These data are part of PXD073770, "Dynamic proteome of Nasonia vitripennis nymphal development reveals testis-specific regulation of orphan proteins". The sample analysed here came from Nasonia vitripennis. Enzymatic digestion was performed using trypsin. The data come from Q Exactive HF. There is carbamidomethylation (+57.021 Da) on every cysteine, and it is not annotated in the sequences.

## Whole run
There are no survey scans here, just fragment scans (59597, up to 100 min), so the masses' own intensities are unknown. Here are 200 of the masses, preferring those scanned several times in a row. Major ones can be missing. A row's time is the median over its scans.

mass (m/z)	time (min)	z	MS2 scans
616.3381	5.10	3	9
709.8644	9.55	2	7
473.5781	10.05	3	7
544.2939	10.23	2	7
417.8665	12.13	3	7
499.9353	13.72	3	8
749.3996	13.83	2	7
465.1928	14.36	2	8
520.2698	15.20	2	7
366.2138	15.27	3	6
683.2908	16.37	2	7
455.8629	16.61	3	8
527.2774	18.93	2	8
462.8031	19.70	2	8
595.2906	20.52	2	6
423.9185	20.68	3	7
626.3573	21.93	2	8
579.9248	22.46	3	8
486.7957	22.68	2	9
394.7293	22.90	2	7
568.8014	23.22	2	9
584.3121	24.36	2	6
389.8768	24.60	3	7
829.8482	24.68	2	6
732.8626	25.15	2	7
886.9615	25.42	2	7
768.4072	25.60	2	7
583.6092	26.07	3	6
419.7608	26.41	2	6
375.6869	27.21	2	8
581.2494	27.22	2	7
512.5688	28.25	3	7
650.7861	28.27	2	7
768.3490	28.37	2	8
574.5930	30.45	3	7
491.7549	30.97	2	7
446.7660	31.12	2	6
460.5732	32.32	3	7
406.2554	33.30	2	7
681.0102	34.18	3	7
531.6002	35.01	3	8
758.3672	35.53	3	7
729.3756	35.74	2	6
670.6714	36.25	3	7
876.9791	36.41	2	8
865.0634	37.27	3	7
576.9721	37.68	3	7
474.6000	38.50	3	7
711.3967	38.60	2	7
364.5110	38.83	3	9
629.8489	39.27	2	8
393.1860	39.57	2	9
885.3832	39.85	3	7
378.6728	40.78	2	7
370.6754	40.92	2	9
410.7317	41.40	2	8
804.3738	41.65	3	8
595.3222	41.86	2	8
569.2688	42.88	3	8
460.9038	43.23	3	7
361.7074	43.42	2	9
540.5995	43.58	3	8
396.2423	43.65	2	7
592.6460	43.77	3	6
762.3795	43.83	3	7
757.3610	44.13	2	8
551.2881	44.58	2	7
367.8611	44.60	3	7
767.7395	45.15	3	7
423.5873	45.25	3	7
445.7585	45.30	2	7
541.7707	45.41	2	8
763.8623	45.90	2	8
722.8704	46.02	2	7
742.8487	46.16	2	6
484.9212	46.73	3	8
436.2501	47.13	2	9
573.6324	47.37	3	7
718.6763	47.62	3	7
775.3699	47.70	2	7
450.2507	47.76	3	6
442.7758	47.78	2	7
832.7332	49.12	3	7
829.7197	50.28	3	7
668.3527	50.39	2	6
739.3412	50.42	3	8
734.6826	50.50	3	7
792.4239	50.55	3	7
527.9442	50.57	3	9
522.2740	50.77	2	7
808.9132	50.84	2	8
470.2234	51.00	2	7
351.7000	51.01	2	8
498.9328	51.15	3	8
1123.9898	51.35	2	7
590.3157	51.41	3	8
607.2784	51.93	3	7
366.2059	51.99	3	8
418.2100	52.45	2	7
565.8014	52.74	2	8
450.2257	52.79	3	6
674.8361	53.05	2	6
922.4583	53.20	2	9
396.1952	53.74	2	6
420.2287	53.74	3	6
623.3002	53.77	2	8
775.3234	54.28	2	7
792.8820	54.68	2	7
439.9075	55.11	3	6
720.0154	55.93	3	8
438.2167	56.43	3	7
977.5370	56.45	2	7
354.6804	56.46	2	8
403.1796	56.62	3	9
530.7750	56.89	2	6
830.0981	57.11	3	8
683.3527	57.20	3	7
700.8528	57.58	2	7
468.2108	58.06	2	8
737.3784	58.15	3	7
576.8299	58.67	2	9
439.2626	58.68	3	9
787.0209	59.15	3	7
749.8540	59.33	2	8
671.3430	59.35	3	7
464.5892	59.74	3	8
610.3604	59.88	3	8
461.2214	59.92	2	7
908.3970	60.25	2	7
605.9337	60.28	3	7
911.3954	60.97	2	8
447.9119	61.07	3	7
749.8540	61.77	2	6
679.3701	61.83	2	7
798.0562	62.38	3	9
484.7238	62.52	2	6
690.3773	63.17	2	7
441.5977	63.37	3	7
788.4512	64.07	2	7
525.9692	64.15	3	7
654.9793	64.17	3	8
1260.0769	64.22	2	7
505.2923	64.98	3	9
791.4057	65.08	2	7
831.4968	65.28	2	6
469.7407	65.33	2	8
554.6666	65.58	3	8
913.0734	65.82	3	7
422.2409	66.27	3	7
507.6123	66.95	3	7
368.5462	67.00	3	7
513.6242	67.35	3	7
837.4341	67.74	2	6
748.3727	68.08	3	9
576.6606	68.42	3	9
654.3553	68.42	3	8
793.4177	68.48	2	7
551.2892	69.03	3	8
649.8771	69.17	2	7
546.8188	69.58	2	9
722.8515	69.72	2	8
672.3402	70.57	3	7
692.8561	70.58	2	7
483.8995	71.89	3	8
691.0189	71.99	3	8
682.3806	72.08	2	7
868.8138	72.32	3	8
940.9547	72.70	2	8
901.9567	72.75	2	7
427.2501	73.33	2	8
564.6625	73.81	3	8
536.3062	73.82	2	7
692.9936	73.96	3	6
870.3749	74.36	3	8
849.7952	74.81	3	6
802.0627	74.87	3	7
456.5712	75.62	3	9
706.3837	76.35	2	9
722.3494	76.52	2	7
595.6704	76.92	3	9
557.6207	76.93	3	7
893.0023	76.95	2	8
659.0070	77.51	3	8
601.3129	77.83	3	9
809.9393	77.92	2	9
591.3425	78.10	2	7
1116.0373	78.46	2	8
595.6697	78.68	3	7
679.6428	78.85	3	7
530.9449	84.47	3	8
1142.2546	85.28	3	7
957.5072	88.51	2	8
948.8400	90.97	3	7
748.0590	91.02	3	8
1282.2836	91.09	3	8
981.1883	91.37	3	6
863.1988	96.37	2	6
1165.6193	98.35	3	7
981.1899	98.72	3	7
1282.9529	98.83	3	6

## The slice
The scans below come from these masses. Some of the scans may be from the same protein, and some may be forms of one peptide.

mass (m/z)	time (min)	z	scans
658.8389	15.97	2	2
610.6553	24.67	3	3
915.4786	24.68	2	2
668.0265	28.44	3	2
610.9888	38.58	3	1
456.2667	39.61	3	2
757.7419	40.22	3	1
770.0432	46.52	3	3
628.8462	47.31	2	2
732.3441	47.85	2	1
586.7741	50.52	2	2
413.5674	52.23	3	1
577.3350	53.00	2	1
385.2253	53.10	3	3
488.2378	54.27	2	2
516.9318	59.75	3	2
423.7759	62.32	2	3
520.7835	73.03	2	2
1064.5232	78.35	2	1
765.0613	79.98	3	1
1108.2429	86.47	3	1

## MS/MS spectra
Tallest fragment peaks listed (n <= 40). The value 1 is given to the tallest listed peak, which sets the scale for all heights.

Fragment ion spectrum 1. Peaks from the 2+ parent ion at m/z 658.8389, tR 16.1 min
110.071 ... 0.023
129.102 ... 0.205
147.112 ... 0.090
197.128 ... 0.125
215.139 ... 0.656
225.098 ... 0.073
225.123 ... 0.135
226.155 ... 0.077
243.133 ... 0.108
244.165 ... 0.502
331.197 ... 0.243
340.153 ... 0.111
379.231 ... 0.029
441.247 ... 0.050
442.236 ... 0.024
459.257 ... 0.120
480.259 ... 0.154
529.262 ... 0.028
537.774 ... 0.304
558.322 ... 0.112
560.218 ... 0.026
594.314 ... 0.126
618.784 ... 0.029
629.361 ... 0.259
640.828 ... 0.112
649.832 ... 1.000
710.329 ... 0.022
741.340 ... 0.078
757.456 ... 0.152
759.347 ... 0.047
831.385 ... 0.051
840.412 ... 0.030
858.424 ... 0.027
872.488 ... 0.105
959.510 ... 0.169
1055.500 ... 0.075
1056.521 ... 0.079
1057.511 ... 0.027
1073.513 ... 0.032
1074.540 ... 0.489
Interpreted peaks:
* 129.102 = y1-H2O
* 147.112 = y1
* 215.139 = a2
* 225.123 = b2-H2O
* 226.155 = y2-H2O
* 243.133 = b2
* 244.165 = y2
* 331.197 = y3
* 340.153 = b3-H2O
* 379.231 = y7^2
* 441.247 = y4-H2O
* 459.257 = y4
* 480.259 = y9^2
* 529.262 = y10-NH3^2
* 537.774 = y10^2
* 558.322 = y5
* 560.218 = b5
* 594.314 = y11^2
* 629.361 = y6
* 649.832 = precursor-H2O^2
* 741.340 = b7-H2O
* 757.456 = y7
* 759.347 = b7
* 840.412 = b8-H2O
* 858.424 = b8
* 872.488 = y8
* 959.510 = y9
* 1055.500 = b10-H2O
* 1056.521 = y10-H2O
* 1057.511 = y10-NH3
* 1073.513 = b10
* 1074.540 = y10
Best match: EIDSDKAVQSPK
P(correct): 99%

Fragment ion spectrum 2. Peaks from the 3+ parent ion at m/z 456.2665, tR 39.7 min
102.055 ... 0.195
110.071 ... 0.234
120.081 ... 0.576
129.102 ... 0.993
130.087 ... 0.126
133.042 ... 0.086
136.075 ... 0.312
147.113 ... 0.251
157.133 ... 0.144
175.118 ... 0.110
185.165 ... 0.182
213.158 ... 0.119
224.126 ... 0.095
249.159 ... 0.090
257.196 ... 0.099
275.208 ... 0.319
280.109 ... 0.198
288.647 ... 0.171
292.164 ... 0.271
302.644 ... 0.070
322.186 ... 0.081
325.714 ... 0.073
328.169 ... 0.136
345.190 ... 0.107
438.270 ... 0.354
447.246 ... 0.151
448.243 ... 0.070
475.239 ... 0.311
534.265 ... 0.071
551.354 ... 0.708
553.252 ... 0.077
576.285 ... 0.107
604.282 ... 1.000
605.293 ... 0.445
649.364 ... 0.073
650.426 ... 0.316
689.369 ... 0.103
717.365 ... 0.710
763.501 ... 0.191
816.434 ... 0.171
Interpreted peaks:
* 102.055 = immonium E
* 120.081 = immonium F
* 129.102 = y1-H2O
* 130.087 = y1-NH3
* 136.075 = immonium Y
* 147.113 = y1
* 185.165 = internal-LV-CO
* 213.158 = internal-LV
* 257.196 = y2-H2O
* 275.208 = y2
* 292.164 = internal-YK
* 302.644 = b5^2
* 325.714 = y5^2
* 328.169 = b3
* 438.270 = y3
* 447.246 = a4
* 475.239 = b4
* 551.354 = y4
* 576.285 = a5
* 604.282 = b5
* 650.426 = y5
* 689.369 = a6
* 717.365 = b6
* 763.501 = y6
* 816.434 = b7
Best match: GRNFELVLYKK
P(correct): 99%

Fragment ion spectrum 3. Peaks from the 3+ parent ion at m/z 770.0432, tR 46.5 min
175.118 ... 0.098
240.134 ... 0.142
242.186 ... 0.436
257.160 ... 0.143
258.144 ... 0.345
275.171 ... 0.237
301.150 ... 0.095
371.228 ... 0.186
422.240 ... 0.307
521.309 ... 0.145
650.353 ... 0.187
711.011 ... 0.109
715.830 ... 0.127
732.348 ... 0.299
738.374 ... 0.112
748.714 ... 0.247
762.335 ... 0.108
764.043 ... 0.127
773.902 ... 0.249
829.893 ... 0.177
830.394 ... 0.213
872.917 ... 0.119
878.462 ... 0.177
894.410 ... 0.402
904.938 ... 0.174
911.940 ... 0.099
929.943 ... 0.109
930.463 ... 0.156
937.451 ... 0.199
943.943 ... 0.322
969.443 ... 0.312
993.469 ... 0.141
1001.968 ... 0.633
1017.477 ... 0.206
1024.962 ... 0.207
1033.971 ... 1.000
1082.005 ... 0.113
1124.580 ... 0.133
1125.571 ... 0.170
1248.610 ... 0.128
Interpreted peaks:
* 242.186 = b2
* 257.160 = y2-H2O
* 258.144 = y2-NH3
* 275.171 = y2
* 371.228 = b3
* 422.240 = y3
* 521.309 = y4
* 650.353 = y5
* 715.830 = b13^2
* 732.348 = y19^3
* 738.374 = y13^2
* 748.714 = precursor-CH4SO^3
* 762.335 = b6
* 764.043 = precursor-H2O^3
* 773.902 = y14^2
* 829.893 = b15^2
* 830.394 = b15^2 13C
* 878.462 = y7
* 894.410 = b16^2
* 937.451 = y17-CH4SO^2
* 943.943 = b17^2
* 969.443 = y17^2
* 1001.968 = y18-CH4SO^2
* 1017.477 = b18^2
* 1024.962 = y18-H2O^2
* 1033.971 = y18^2
* 1248.610 = y11
Best match: LKEEM[+15.9949]DAARPTGDLDEVFQK
P(correct): 99%

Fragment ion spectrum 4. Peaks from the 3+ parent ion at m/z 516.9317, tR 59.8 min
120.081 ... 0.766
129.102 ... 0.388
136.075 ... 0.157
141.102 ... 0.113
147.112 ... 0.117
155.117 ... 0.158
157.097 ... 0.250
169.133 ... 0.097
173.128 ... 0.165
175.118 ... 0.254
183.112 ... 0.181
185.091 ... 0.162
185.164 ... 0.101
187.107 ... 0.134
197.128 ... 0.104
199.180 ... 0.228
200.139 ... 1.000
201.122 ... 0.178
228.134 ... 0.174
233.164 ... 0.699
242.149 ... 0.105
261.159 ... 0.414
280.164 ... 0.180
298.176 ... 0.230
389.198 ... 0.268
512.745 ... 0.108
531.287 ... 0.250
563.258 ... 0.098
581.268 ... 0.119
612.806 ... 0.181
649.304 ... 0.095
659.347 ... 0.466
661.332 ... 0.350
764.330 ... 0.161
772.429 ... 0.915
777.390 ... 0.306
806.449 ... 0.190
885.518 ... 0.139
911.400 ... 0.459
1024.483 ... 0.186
Interpreted peaks:
* 120.081 = immonium F
* 175.118 = y1
* 200.139 = a2
* 228.134 = b2
* 280.164 = internal-IPS-H2O
* 298.176 = internal-IPS
* 512.745 = y8^2
* 612.806 = y10^2
* 649.304 = y5
* 661.332 = y11^2
* 764.330 = y6
* 911.400 = y7
* 1024.483 = y8
Best match: NIPSLIFDDKACR
P(correct): 99%

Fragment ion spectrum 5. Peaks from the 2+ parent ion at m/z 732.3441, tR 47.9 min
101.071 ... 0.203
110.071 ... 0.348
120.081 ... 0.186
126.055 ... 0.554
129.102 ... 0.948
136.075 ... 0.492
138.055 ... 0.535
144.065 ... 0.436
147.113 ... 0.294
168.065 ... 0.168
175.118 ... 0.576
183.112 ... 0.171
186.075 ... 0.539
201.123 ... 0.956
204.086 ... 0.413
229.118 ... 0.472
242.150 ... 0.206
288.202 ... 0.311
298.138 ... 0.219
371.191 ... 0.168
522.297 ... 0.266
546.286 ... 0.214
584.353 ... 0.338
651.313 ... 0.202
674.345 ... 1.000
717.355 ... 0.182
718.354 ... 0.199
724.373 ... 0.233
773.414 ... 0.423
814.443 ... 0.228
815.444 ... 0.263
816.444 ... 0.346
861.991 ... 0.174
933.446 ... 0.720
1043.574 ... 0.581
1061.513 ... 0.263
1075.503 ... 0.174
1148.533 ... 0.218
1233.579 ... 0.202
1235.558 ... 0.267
Interpreted peaks:
* 101.071 = immonium Q
* 175.118 = y1
* 201.123 = a2
* 229.118 = b2
* 288.202 = y2
* 298.138 = b3-H2O
* 546.286 = y4
* 674.345 = y6
* 773.414 = y7
* 933.446 = y8
* 1148.533 = y10
* 1235.558 = y11
Best match: DLSSQCVGAEELR
P(correct): 99%

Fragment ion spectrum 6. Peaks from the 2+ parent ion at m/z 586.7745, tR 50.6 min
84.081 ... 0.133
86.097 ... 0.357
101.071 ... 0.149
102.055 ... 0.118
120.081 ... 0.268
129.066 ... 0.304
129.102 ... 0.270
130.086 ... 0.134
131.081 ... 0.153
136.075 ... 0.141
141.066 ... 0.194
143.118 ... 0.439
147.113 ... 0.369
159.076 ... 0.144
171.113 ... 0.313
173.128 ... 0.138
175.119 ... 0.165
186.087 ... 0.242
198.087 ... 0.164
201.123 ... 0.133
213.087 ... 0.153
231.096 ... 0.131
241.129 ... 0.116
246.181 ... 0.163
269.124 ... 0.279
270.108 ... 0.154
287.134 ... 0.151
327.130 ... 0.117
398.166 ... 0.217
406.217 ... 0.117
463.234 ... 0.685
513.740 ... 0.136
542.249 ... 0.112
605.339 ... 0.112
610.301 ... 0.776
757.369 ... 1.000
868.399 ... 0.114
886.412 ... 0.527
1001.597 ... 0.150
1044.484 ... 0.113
Interpreted peaks:
* 84.081 = immonium K-NH3
* 101.071 = a2
* 102.055 = immonium E
* 120.081 = immonium F
* 129.066 = b2
* 129.102 = y1-H2O
* 130.086 = y1-NH3
* 131.081 = internal-GT-CO
* 141.066 = internal-GT-H2O
* 147.113 = y1
* 159.076 = internal-GT
* 186.087 = b3
* 213.087 = internal-TE-H2O
* 231.096 = internal-TE
* 246.181 = y2
* 269.124 = b4-H2O
* 287.134 = b4
* 398.166 = b5-H2O
* 463.234 = y4
* 513.740 = y9-H2O^2
* 542.249 = y10-H2O^2
* 610.301 = y5
* 757.369 = y6
* 868.399 = y7-H2O
* 886.412 = y7
* 1044.484 = y9
Best match: AGGTEFFGCVK
P(correct): 99%

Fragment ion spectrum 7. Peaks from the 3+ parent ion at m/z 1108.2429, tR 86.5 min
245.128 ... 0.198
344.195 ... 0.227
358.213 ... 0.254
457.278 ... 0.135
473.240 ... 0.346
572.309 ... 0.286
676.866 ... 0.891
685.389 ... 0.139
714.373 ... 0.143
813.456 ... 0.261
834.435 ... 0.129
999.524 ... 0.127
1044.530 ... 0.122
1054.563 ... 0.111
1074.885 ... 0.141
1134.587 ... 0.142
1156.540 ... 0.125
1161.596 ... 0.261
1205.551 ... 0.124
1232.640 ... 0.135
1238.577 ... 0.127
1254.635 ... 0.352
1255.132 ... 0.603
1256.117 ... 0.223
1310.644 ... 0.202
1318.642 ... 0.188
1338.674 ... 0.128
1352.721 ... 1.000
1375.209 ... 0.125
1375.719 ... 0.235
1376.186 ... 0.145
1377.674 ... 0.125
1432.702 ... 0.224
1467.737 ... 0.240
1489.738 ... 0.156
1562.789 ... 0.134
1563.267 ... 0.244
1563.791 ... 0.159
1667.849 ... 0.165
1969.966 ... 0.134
Interpreted peaks: nothing assigned
Best match: no confident match

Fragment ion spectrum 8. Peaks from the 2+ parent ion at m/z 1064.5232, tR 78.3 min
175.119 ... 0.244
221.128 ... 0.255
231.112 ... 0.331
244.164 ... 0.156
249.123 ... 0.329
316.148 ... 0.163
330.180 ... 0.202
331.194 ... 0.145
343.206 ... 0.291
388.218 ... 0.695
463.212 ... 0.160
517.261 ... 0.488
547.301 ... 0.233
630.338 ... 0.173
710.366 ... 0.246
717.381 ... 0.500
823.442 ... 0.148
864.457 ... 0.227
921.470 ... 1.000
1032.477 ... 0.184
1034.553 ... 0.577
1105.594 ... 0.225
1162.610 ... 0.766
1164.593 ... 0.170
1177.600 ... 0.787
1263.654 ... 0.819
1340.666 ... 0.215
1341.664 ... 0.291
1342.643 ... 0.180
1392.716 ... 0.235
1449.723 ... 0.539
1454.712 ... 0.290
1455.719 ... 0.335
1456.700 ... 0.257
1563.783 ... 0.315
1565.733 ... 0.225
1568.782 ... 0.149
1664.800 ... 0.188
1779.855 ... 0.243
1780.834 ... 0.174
Interpreted peaks: nothing assigned
Best match: unknown

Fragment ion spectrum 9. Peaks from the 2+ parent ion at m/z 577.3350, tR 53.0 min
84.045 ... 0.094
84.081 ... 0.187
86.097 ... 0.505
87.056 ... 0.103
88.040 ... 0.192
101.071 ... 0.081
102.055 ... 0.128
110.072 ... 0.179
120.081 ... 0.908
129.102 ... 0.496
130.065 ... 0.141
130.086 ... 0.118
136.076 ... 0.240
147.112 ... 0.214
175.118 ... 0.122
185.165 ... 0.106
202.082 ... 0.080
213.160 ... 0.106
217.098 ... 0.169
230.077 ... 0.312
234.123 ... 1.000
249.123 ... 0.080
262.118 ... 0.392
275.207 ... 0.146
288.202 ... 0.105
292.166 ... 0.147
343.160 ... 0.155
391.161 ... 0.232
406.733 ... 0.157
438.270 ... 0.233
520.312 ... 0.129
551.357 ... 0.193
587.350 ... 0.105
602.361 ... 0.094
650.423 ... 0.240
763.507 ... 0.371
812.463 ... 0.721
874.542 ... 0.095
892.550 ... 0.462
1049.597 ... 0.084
Compared with scan 2, the neutral mass is about 213.12 Da lighter. Recurring here: scan 2's y1, y2, y3, y4, y5 and y6. Shifted by that mass: that scan's b4 to 262.118 (b2 here), b5 to 391.161 (b3 here).
Interpreted peaks:
* 84.045 = immonium E-H2O
* 84.081 = immonium K-NH3
* 86.097 = immonium L/I
* 87.056 = a1
* 102.055 = immonium E
* 120.081 = immonium F
* 129.102 = y1-H2O
* 130.086 = y1-NH3
* 136.076 = immonium Y
* 147.112 = y1
* 185.165 = internal-LV-CO
* 213.160 = internal-LV
* 234.123 = a2
* 262.118 = b2
* 275.207 = y2
* 292.166 = internal-YK
* 391.161 = b3
* 438.270 = y3
* 520.312 = y8^2
* 551.357 = y4
* 650.423 = y5
* 763.507 = y6
* 874.542 = y7-H2O
* 892.550 = y7
Best match: NFELVLYKK
P(correct): 99%

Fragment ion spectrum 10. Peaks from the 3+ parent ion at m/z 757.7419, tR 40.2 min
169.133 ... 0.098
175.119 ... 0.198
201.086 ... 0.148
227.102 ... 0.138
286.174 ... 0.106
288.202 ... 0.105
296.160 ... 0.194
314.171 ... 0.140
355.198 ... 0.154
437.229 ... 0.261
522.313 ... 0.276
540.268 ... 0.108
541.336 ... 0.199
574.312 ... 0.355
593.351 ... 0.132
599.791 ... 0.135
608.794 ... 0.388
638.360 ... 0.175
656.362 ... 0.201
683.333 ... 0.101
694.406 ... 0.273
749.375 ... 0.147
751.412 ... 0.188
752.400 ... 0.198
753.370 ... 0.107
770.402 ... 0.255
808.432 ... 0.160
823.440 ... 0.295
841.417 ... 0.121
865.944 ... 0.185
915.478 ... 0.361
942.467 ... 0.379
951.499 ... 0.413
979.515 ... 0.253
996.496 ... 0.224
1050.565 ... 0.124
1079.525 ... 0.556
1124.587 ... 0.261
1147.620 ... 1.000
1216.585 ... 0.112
Interpreted peaks:
* 175.119 = y1
* 201.086 = b2
* 227.102 = internal-PE
* 286.174 = a3
* 296.160 = b3-H2O
* 314.171 = b3
* 355.198 = internal-PEK
* 522.313 = y4
* 541.336 = b5
* 574.312 = y10^2
* 593.351 = y5
* 638.360 = y11^2
* 656.362 = b6
* 751.412 = y13^2
* 752.400 = b7-H2O
* 753.370 = b7-NH3
* 770.402 = b7
* 808.432 = y14^2
* 823.440 = y7
* 865.944 = y15^2
* 915.478 = y16^2
* 951.499 = y8
* 979.515 = y17^2
* 996.496 = b9
* 1050.565 = y9
* 1124.587 = b10
* 1147.620 = y10
Best match: [+42.0106]-ASLKVDNPEKPVQETAPIHR
P(correct): 99%

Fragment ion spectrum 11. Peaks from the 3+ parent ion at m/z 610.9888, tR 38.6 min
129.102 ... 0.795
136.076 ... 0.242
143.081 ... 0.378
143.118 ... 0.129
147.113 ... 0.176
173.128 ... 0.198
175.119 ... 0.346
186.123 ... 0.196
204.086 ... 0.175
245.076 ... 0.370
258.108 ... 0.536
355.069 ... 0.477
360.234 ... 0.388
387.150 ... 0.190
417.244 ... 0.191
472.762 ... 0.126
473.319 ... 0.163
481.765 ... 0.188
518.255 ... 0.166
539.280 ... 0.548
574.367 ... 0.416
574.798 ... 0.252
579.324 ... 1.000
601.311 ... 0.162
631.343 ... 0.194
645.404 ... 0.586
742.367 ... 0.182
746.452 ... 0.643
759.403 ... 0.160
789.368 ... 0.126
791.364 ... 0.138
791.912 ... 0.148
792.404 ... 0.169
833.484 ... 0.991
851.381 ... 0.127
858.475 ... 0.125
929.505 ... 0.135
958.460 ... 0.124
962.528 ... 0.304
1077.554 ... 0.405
Interpreted peaks:
* 129.102 = y1-H2O
* 147.113 = y1
* 186.123 = b2
* 518.255 = y5
* 631.343 = y6
* 742.367 = y7-NH3
* 759.403 = y7
* 789.368 = b8
* 858.475 = y8
* 929.505 = y9
Best match: GKETTSNALAVQLDAQGK
P(correct): 90%

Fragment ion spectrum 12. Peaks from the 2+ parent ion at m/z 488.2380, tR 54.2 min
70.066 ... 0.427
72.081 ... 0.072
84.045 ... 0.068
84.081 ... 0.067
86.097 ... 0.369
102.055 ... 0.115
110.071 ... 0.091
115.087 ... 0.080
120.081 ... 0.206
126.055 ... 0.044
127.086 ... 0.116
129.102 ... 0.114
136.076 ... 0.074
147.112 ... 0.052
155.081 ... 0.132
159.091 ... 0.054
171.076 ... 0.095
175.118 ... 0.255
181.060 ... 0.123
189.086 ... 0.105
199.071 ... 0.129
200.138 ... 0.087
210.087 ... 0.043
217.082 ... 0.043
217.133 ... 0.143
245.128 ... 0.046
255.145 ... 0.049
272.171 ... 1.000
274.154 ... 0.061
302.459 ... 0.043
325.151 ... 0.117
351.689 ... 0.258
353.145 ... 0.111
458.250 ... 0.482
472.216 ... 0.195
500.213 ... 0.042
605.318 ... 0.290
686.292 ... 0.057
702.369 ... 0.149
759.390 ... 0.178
Interpreted peaks:
* 70.066 = immonium P
* 84.045 = immonium E-H2O
* 102.055 = a1
* 120.081 = immonium F
* 127.086 = internal-GP-CO
* 155.081 = internal-GP
* 159.091 = immonium W
* 175.118 = y1
* 189.086 = a2
* 199.071 = b2-H2O
* 217.082 = b2
* 217.133 = internal-PF-CO
* 245.128 = internal-PF
* 255.145 = y2-NH3
* 272.171 = y2
* 351.689 = y5^2
* 353.145 = b4-H2O
* 458.250 = y3
* 500.213 = b5-H2O
* 605.318 = y4
* 686.292 = b6-H2O
* 702.369 = y5
* 759.390 = y6
Best match: ESGPFWPR
P(correct): 99%

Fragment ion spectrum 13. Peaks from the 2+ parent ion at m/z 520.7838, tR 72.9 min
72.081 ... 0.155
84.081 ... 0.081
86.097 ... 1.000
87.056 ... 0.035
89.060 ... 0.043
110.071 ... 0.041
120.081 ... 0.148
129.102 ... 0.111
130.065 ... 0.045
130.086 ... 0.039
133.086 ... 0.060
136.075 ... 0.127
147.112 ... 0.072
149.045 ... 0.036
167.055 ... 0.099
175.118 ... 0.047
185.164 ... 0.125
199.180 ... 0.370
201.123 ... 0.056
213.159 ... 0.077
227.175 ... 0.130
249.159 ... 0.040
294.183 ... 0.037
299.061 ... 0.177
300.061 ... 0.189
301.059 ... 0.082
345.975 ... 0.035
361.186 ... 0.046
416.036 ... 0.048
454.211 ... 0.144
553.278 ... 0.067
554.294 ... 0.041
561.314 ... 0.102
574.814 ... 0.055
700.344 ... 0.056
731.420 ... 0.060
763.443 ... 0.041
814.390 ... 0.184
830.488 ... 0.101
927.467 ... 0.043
Interpreted peaks:
* 72.081 = immonium V
* 84.081 = immonium K-NH3
* 86.097 = immonium L/I
* 87.056 = immonium N
* 120.081 = immonium F
* 129.102 = y1-H2O
* 130.086 = y1-NH3
* 147.112 = y1
* 199.180 = a2
* 227.175 = b2
* 294.183 = y2
* 361.186 = internal-NFV
* 454.211 = y3
* 553.278 = y4
* 700.344 = y5
* 814.390 = y6
* 927.467 = y7
Best match: ILNFVCFK
P(correct): 99%

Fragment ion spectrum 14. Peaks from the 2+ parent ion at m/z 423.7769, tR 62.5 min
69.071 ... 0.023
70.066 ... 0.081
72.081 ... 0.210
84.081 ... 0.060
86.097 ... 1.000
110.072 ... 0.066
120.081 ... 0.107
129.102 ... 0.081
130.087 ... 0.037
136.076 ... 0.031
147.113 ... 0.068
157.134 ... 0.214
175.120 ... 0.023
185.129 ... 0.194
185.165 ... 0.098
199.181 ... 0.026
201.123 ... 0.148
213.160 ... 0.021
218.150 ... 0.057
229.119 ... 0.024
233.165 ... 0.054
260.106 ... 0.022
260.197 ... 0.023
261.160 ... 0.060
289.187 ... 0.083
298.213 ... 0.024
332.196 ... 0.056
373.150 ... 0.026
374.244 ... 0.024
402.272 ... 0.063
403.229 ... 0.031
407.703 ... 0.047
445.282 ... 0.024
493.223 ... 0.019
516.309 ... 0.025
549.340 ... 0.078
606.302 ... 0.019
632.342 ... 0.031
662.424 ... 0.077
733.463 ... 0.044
Interpreted peaks:
* 84.081 = immonium K-NH3
* 86.097 = immonium L/I
* 120.081 = immonium F
* 129.102 = y1-H2O
* 130.087 = y1-NH3
* 147.113 = y1
* 157.134 = a2
* 185.129 = b2
* 201.123 = y2-NH3
* 218.150 = y2
* 233.165 = internal-LF-CO
* 261.160 = internal-LF
* 289.187 = y3
* 298.213 = b3
* 332.196 = internal-ALF
* 374.244 = internal-LFI
* 402.272 = y4
* 445.282 = b4
* 549.340 = y5
* 662.424 = y6
* 733.463 = y7
Best match: IALFIAAK
P(correct): 99%

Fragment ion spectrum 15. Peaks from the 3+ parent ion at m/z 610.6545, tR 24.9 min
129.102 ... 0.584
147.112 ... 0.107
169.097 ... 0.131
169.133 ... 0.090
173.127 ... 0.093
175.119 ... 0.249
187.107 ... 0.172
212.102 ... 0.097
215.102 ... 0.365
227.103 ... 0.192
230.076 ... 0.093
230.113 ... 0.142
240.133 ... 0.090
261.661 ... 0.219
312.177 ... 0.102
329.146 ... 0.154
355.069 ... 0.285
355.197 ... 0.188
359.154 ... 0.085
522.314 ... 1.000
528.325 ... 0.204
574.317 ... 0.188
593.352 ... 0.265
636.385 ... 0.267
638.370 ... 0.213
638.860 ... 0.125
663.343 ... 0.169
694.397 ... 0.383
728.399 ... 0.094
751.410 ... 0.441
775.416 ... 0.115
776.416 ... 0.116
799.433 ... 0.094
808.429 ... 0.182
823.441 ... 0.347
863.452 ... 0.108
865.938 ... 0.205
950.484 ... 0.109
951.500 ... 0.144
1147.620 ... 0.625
Compared with scan 10, this peptide measures about 441.26 Da lighter. Shared peaks include scan 10's y5, y7, y8, y10, y10^2, y13^2, y14^2 and y15^2. Moved by the same mass: that scan's b6 to 215.102 (b2 here), b7 to 329.146 (b3 here).
Interpreted peaks:
* 169.097 = internal-AP
* 175.119 = y1
* 187.107 = a2
* 212.102 = internal-NP
* 215.102 = b2
* 227.103 = internal-PE
* 230.076 = internal-DN
* 261.661 = y4^2
* 312.177 = y2
* 329.146 = b3
* 355.197 = internal-PEK
* 359.154 = internal-QET
* 522.314 = y4
* 574.317 = y10^2
* 593.352 = y5
* 694.397 = y6
* 751.410 = y13^2
* 808.429 = y14^2
* 823.441 = y7
* 865.938 = y15^2
* 951.500 = y8
* 1147.620 = y10
Best match: VDNPEKPVQETAPIHR
P(correct): 99%

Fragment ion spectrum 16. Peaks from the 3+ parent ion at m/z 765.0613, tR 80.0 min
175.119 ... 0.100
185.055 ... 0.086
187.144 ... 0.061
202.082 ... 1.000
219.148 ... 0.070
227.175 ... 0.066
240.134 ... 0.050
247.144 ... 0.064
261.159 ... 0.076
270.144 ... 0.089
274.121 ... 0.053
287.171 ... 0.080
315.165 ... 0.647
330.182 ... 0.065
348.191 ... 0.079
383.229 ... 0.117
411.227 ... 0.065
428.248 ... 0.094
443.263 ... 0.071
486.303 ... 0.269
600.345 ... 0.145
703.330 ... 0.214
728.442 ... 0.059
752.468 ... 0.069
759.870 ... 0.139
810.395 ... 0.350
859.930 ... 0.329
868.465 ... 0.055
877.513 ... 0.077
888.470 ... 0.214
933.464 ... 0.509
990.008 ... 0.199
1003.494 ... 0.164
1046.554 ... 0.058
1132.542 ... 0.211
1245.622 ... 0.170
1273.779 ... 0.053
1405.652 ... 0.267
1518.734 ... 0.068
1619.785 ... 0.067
Interpreted peaks:
* 175.119 = y1
* 185.055 = b2-NH3
* 202.082 = b2
* 219.148 = internal-FV-CO
* 227.175 = internal-LL
* 247.144 = internal-FV
* 261.159 = internal-LF
* 274.121 = internal-IC
* 287.171 = a3
* 315.165 = b3
* 330.182 = internal-FVT-H2O
* 348.191 = internal-FVT
* 411.227 = b4-NH3
* 428.248 = b4
* 486.303 = y4
* 600.345 = y5
* 703.330 = y11^2
* 728.442 = y6
* 759.870 = y12^2
* 810.395 = y13^2
* 859.930 = y14^2
* 888.470 = y7
* 933.464 = y15^2
* 990.008 = y16^2
* 1003.494 = y8
* 1046.554 = y17^2
* 1132.542 = y9
* 1245.622 = y10
* 1405.652 = y11
* 1518.734 = y12
* 1619.785 = y13
Best match: SNLLFVTICLEDCKNPTIR
P(correct): 99%

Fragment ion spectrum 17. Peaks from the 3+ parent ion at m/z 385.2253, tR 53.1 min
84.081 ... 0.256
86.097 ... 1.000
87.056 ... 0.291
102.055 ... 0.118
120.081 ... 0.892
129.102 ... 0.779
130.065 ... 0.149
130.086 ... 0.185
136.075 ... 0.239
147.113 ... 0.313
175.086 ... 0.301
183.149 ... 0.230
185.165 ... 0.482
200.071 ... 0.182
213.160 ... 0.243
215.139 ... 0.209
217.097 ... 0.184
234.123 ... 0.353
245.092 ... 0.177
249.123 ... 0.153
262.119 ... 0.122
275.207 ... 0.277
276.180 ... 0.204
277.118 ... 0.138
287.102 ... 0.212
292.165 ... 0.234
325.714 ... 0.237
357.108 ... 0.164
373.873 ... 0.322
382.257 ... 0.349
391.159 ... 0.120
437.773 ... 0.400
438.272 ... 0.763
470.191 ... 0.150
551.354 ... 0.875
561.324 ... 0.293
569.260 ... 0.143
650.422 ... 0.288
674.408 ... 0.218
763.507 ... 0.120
The same neutral mass as scan 9, at another charge and at about the same time. Shared peaks include that scan's b2, b3, y1, y2, y3, y4, y5 and y6.
Interpreted peaks:
* 84.081 = immonium K-NH3
* 86.097 = immonium L/I
* 87.056 = a1
* 102.055 = immonium E
* 120.081 = immonium F
* 129.102 = y1-H2O
* 130.086 = y1-NH3
* 136.075 = immonium Y
* 147.113 = y1
* 185.165 = internal-LV-CO
* 213.160 = internal-LV
* 234.123 = a2
* 245.092 = b2-NH3
* 249.123 = internal-FE-CO
* 262.119 = b2
* 275.207 = y2
* 276.180 = y4^2
* 277.118 = internal-FE
* 292.165 = internal-YK
* 325.714 = y5^2
* 382.257 = y6^2
* 391.159 = b3
* 437.773 = y7-H2O^2
* 438.272 = y3
* 551.354 = y4
* 650.422 = y5
* 763.507 = y6
Best match: NFELVLYKK
P(correct): 99%

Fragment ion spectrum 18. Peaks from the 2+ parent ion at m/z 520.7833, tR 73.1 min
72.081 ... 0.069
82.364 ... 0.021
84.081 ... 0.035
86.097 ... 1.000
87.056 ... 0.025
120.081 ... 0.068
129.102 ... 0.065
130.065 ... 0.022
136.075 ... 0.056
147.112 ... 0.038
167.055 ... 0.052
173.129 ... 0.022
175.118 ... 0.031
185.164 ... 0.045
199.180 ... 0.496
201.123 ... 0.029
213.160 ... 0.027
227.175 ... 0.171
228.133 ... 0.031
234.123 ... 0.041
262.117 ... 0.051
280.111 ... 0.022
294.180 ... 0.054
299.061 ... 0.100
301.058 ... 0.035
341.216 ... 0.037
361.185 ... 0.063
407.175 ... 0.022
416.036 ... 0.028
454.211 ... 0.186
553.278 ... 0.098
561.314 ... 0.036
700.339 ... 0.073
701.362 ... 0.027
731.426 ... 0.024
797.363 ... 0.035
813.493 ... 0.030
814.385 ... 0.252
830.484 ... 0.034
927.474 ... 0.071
The same precursor as scan 13 and at about the same time. Recurring here: scan 13's b2, y1, y2, y3, y4, y6 and y7.
Interpreted peaks:
* 72.081 = immonium V
* 84.081 = immonium K-NH3
* 86.097 = immonium L/I
* 87.056 = immonium N
* 120.081 = immonium F
* 129.102 = y1-H2O
* 147.112 = y1
* 199.180 = a2
* 227.175 = b2
* 228.133 = internal-LN
* 234.123 = internal-NF-CO
* 262.117 = internal-NF
* 294.180 = y2
* 341.216 = b3
* 361.185 = internal-NFV
* 407.175 = internal-FVC
* 454.211 = y3
* 553.278 = y4
* 797.363 = y6-NH3
* 814.385 = y6
* 927.474 = y7
Best match: ILNFVCFK
P(correct): 99%

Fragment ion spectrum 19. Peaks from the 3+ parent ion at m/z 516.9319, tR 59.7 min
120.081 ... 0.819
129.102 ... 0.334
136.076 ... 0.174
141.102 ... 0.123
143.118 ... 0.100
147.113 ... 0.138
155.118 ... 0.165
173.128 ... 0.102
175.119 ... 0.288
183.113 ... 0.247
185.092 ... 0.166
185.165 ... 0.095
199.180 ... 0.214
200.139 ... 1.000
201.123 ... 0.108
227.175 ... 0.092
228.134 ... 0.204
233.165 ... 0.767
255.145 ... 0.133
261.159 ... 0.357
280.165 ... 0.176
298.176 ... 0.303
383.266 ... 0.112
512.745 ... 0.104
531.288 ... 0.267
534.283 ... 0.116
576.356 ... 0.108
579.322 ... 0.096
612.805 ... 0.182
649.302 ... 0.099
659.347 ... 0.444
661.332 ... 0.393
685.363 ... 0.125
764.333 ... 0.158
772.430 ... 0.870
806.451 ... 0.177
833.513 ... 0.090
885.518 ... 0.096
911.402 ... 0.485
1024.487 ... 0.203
The same precursor as scan 4 and at about the same time. Recurring here: scan 4's y1, y5, y6, y7, y8, y8^2, y10^2 and y11^2.
Interpreted peaks:
* 120.081 = immonium F
* 175.119 = y1
* 200.139 = a2
* 228.134 = b2
* 280.165 = internal-IPS-H2O
* 298.176 = internal-IPS
* 512.745 = y8^2
* 534.283 = y4
* 612.805 = y10^2
* 649.302 = y5
* 661.332 = y11^2
* 764.333 = y6
* 911.402 = y7
* 1024.487 = y8
Best match: NIPSLIFDDKACR
P(correct): 99%

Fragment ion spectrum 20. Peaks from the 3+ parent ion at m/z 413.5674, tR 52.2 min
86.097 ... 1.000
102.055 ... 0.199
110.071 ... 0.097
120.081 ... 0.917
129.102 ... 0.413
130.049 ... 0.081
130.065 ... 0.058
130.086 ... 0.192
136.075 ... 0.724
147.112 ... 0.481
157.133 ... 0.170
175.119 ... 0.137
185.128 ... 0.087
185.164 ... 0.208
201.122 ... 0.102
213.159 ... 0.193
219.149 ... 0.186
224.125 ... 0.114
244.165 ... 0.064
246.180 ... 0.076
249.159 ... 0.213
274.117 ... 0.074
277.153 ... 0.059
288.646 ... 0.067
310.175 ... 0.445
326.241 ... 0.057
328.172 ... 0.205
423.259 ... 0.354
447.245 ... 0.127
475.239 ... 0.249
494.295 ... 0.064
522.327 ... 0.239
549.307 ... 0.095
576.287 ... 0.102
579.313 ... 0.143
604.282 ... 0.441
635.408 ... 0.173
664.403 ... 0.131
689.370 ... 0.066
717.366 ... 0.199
Compared with scan 2, this peptide measures about 128.10 Da lighter. Shared peaks include that scan's b3, b4, b5, b6 and y1. Shifted by that mass: scan 2's y3 to 310.175 (y2 here), y4 to 423.259 (y3 here), y5 to 522.327 (y4 here), y6 to 635.408 (y5 here).
Interpreted peaks:
* 86.097 = immonium L/I
* 102.055 = immonium E
* 120.081 = immonium F
* 129.102 = y1-H2O
* 130.086 = y1-NH3
* 136.075 = immonium Y
* 147.112 = y1
* 185.164 = internal-LV-CO
* 213.159 = internal-LV
* 249.159 = internal-LY-CO
* 277.153 = internal-LY
* 310.175 = y2
* 326.241 = internal-LVL
* 328.172 = b3
* 423.259 = y3
* 447.245 = a4
* 475.239 = b4
* 522.327 = y4
* 576.287 = a5
* 604.282 = b5
* 635.408 = y5
* 689.370 = a6
* 717.366 = b6
Best match: GRNFELVLYK
P(correct): 99%

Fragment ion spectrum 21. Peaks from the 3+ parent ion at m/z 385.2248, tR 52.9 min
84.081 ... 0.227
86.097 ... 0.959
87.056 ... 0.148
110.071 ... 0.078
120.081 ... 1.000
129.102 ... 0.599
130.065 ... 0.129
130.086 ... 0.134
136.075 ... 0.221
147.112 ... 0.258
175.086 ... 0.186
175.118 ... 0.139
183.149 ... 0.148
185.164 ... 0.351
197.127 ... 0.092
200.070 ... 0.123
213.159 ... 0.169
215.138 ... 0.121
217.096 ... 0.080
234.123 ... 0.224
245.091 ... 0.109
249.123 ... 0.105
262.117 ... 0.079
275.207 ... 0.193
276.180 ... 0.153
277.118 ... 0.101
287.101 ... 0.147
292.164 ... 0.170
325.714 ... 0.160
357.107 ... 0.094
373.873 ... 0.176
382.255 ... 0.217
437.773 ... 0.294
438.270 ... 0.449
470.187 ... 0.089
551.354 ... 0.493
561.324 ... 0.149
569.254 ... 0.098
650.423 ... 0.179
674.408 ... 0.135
The same precursor as scan 17 and at about the same time. Recurring here: that scan's y1, y2, y3, y4, y4^2, y5, y5^2 and y6^2.
Interpreted peaks:
* 84.081 = immonium K-NH3
* 86.097 = immonium L/I
* 87.056 = a1
* 120.081 = immonium F
* 129.102 = y1-H2O
* 130.086 = y1-NH3
* 136.075 = immonium Y
* 147.112 = y1
* 185.164 = internal-LV-CO
* 213.159 = internal-LV
* 234.123 = a2
* 245.091 = b2-NH3
* 249.123 = internal-FE-CO
* 262.117 = b2
* 275.207 = y2
* 276.180 = y4^2
* 277.118 = internal-FE
* 292.164 = internal-YK
* 325.714 = y5^2
* 382.255 = y6^2
* 437.773 = y7-H2O^2
* 438.270 = y3
* 551.354 = y4
* 650.423 = y5
Best match: NFELVLYKK
P(correct): 99%

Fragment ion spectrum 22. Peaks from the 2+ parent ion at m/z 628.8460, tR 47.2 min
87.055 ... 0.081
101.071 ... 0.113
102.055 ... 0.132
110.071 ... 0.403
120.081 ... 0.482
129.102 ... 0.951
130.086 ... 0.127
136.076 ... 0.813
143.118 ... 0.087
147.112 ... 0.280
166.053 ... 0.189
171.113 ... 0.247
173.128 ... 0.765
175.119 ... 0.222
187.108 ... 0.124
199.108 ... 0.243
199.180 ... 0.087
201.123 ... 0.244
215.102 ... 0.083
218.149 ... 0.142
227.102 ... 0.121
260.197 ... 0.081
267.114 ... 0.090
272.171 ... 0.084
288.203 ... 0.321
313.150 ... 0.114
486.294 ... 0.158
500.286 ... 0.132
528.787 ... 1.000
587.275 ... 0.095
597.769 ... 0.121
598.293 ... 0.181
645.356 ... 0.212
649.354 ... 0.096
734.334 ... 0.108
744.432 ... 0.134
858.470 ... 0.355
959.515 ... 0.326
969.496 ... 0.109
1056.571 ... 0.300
Interpreted peaks:
* 87.055 = immonium N
* 102.055 = immonium E
* 129.102 = y1-H2O
* 130.086 = y1-NH3
* 147.112 = y1
* 173.128 = a2
* 201.123 = b2
* 218.149 = y2
* 313.150 = internal-PTN
* 528.787 = y10^2
* 645.356 = y6
* 744.432 = y7
* 858.470 = y8
* 959.515 = y9
* 1056.571 = y10
Best match: SLPTNVNEALAK
P(correct): 99%

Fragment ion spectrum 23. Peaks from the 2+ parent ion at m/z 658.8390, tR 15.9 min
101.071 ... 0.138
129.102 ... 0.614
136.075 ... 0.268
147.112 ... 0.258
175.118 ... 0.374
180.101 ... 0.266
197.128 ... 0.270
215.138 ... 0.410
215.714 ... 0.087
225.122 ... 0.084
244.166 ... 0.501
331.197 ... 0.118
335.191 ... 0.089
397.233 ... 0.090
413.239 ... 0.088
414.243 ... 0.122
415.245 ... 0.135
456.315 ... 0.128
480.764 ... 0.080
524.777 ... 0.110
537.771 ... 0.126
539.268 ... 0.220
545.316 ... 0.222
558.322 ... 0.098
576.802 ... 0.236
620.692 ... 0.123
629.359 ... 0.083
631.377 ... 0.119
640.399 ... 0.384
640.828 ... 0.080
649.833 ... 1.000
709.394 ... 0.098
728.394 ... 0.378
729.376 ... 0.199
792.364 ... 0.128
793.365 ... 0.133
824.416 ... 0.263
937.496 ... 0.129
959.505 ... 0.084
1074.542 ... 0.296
Same precursor as scan 1 and at about the same time. The peaks in common include scan 1's y1, y2, y3, y5, y6, y9, y10 and y10^2.
Interpreted peaks:
* 101.071 = immonium Q
* 129.102 = y1-H2O
* 147.112 = y1
* 215.138 = a2
* 225.122 = b2-H2O
* 244.166 = y2
* 331.197 = y3
* 537.771 = y10^2
* 558.322 = y5
* 629.359 = y6
* 649.833 = precursor-H2O^2
* 959.505 = y9
* 1074.542 = y10
Best match: EIDSDKAVQSPK
P(correct): 99%

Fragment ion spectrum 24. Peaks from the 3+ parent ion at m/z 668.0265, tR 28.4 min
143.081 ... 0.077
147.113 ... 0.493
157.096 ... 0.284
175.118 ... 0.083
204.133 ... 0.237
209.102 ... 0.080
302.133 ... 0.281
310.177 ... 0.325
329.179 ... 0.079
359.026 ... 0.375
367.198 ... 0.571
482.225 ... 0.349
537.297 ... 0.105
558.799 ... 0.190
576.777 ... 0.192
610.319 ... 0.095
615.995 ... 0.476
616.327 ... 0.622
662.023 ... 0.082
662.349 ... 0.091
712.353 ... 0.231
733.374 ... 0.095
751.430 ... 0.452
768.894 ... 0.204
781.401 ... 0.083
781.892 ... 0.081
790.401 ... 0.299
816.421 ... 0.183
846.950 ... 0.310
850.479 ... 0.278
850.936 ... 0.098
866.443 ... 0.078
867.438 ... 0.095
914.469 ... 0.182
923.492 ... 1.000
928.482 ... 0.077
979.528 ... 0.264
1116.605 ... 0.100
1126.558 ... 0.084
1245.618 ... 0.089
Interpreted peaks:
* 147.113 = y1
* 157.096 = b2
* 310.177 = y2
* 329.179 = internal-TIN
* 537.297 = y4
* 558.799 = y9^2
* 576.777 = b11^2
* 615.995 = y16^3
* 616.327 = y16^3 13C
* 662.023 = precursor-H2O^3
* 662.349 = precursor-NH3^3
* 733.374 = b14^2
* 751.430 = y6
* 781.401 = b15-H2O^2
* 781.892 = b15-NH3^2
* 790.401 = b15^2
* 846.950 = b16^2
* 914.469 = y16-H2O^2
* 923.492 = y16^2
* 928.482 = b17^2
* 979.528 = y8
* 1116.605 = y9
* 1245.618 = y10
Best match: GVGGTEKKEHEVTINLYK
P(correct): 99%

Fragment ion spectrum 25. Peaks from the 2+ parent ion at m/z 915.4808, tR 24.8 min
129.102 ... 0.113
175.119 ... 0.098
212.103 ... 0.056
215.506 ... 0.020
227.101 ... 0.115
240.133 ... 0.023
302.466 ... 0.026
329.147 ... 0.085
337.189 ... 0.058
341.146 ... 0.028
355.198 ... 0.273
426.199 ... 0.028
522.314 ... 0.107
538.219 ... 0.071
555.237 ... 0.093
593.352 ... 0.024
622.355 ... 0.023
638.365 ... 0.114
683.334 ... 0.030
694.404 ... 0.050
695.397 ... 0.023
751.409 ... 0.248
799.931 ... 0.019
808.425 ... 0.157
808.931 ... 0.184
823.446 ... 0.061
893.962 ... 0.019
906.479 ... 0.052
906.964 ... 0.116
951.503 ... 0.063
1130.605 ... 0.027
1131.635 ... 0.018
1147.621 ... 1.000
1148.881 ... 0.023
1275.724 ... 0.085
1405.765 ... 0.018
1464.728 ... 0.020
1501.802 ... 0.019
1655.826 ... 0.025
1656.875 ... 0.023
The same neutral mass as scan 15, at another charge and at about the same time. Shared peaks include scan 15's y4, y5, y6, y7, y8, y10, y13^2 and y14^2.
Interpreted peaks:
* 175.119 = y1
* 212.103 = internal-NP
* 227.101 = internal-PE
* 329.147 = b3
* 337.189 = internal-PEK-H2O
* 341.146 = internal-NPE
* 355.198 = internal-PEK
* 426.199 = b4
* 522.314 = y4
* 538.219 = b5-NH3
* 555.237 = b5
* 593.352 = y5
* 638.365 = y11^2
* 683.334 = b6
* 694.404 = y6
* 751.409 = y13^2
* 799.931 = y14-NH3^2
* 808.425 = y14^2
* 808.931 = y14^2 13C
* 823.446 = y7
* 906.479 = precursor-H2O^2
* 906.964 = precursor-NH3^2
* 951.503 = y8
* 1130.605 = y10-NH3
* 1147.621 = y10
* 1275.724 = y11
* 1501.802 = y13
* 1655.826 = b15
Best match: VDNPEKPVQETAPIHR
P(correct): 99%

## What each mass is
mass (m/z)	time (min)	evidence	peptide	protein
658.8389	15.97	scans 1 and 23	EIDSDKAVQSPK	CS domain-containing protein (A0A7M7QHC0)
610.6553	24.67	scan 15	VDNPEKPVQETAPIHR	Small ribosomal subunit protein uS10 (A0A7M7GI88)
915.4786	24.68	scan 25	VDNPEKPVQETAPIHR	Small ribosomal subunit protein uS10 (A0A7M7GI88)
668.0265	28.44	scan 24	GVGGTEKKEHEVTINLYK	CS domain-containing protein (A0A7M7QHC0)
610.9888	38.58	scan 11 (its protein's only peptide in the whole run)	GKETTSNALAVQLDAQGK	SKI-interacting protein SKIP SNW domain-containing protein (A0A7M6UCN3) (rests on one peptide)
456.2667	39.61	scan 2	GRNFELVLYKK	CS domain-containing protein (A0A7M7QHC0)
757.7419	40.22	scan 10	[+42.0106]-ASLKVDNPEKPVQETAPIHR	Small ribosomal subunit protein uS10 (A0A7M7GI88)
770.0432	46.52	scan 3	LKEEM[+15.9949]DAARPTGDLDEVFQK	Uncharacterized protein (A0A7M7H654)
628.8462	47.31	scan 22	SLPTNVNEALAK	Uncharacterized protein (A0A7M7H654)
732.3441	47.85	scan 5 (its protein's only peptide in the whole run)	DLSSQCVGAEELR	Exocyst component Exo84 C-terminal domain-containing protein (A0A7M7PZ76) (rests on one peptide)
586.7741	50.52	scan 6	AGGTEFFGCVK	Uncharacterized protein (A0A7M7H654)
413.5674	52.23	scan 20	GRNFELVLYK	CS domain-containing protein (A0A7M7QHC0)
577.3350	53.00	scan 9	NFELVLYKK	CS domain-containing protein (A0A7M7QHC0)
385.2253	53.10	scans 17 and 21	NFELVLYKK	CS domain-containing protein (A0A7M7QHC0)
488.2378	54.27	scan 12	ESGPFWPR	CS domain-containing protein (A0A7M7QHC0)
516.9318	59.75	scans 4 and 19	NIPSLIFDDKACR	Uncharacterized protein (A0A7M7H654)
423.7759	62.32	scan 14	IALFIAAK	Uncharacterized protein (A0A7M7H654)
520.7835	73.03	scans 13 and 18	ILNFVCFK	Uncharacterized protein (A0A7M7H654)
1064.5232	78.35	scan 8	no label	-
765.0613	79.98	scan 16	SNLLFVTICLEDCKNPTIR	CS domain-containing protein (A0A7M7QHC0)
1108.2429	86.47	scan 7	no label	-

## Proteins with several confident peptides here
- Scans 1, 2, 9, 12, 16, 17, 20, 21, 23 and 24: 7 peptides of CS domain-containing protein (100114871, A0A7M7QHC0). These scans cover residues 19-37 and 47-95 of its 179 residues.
- Scans 3, 4, 6, 13, 14, 18, 19 and 22: 6 peptides of Uncharacterized protein (103316540, A0A7M7H654). These scans cover residues 21-32, 80-90, 98-117, 158-165, 170-177 and 224-236 of its 312 residues.
- Scans 10, 15 and 25: 2 peptides of Small ribosomal subunit protein uS10 (A0A7M7GI88). These scans cover residues 2-21 of its 121 residues.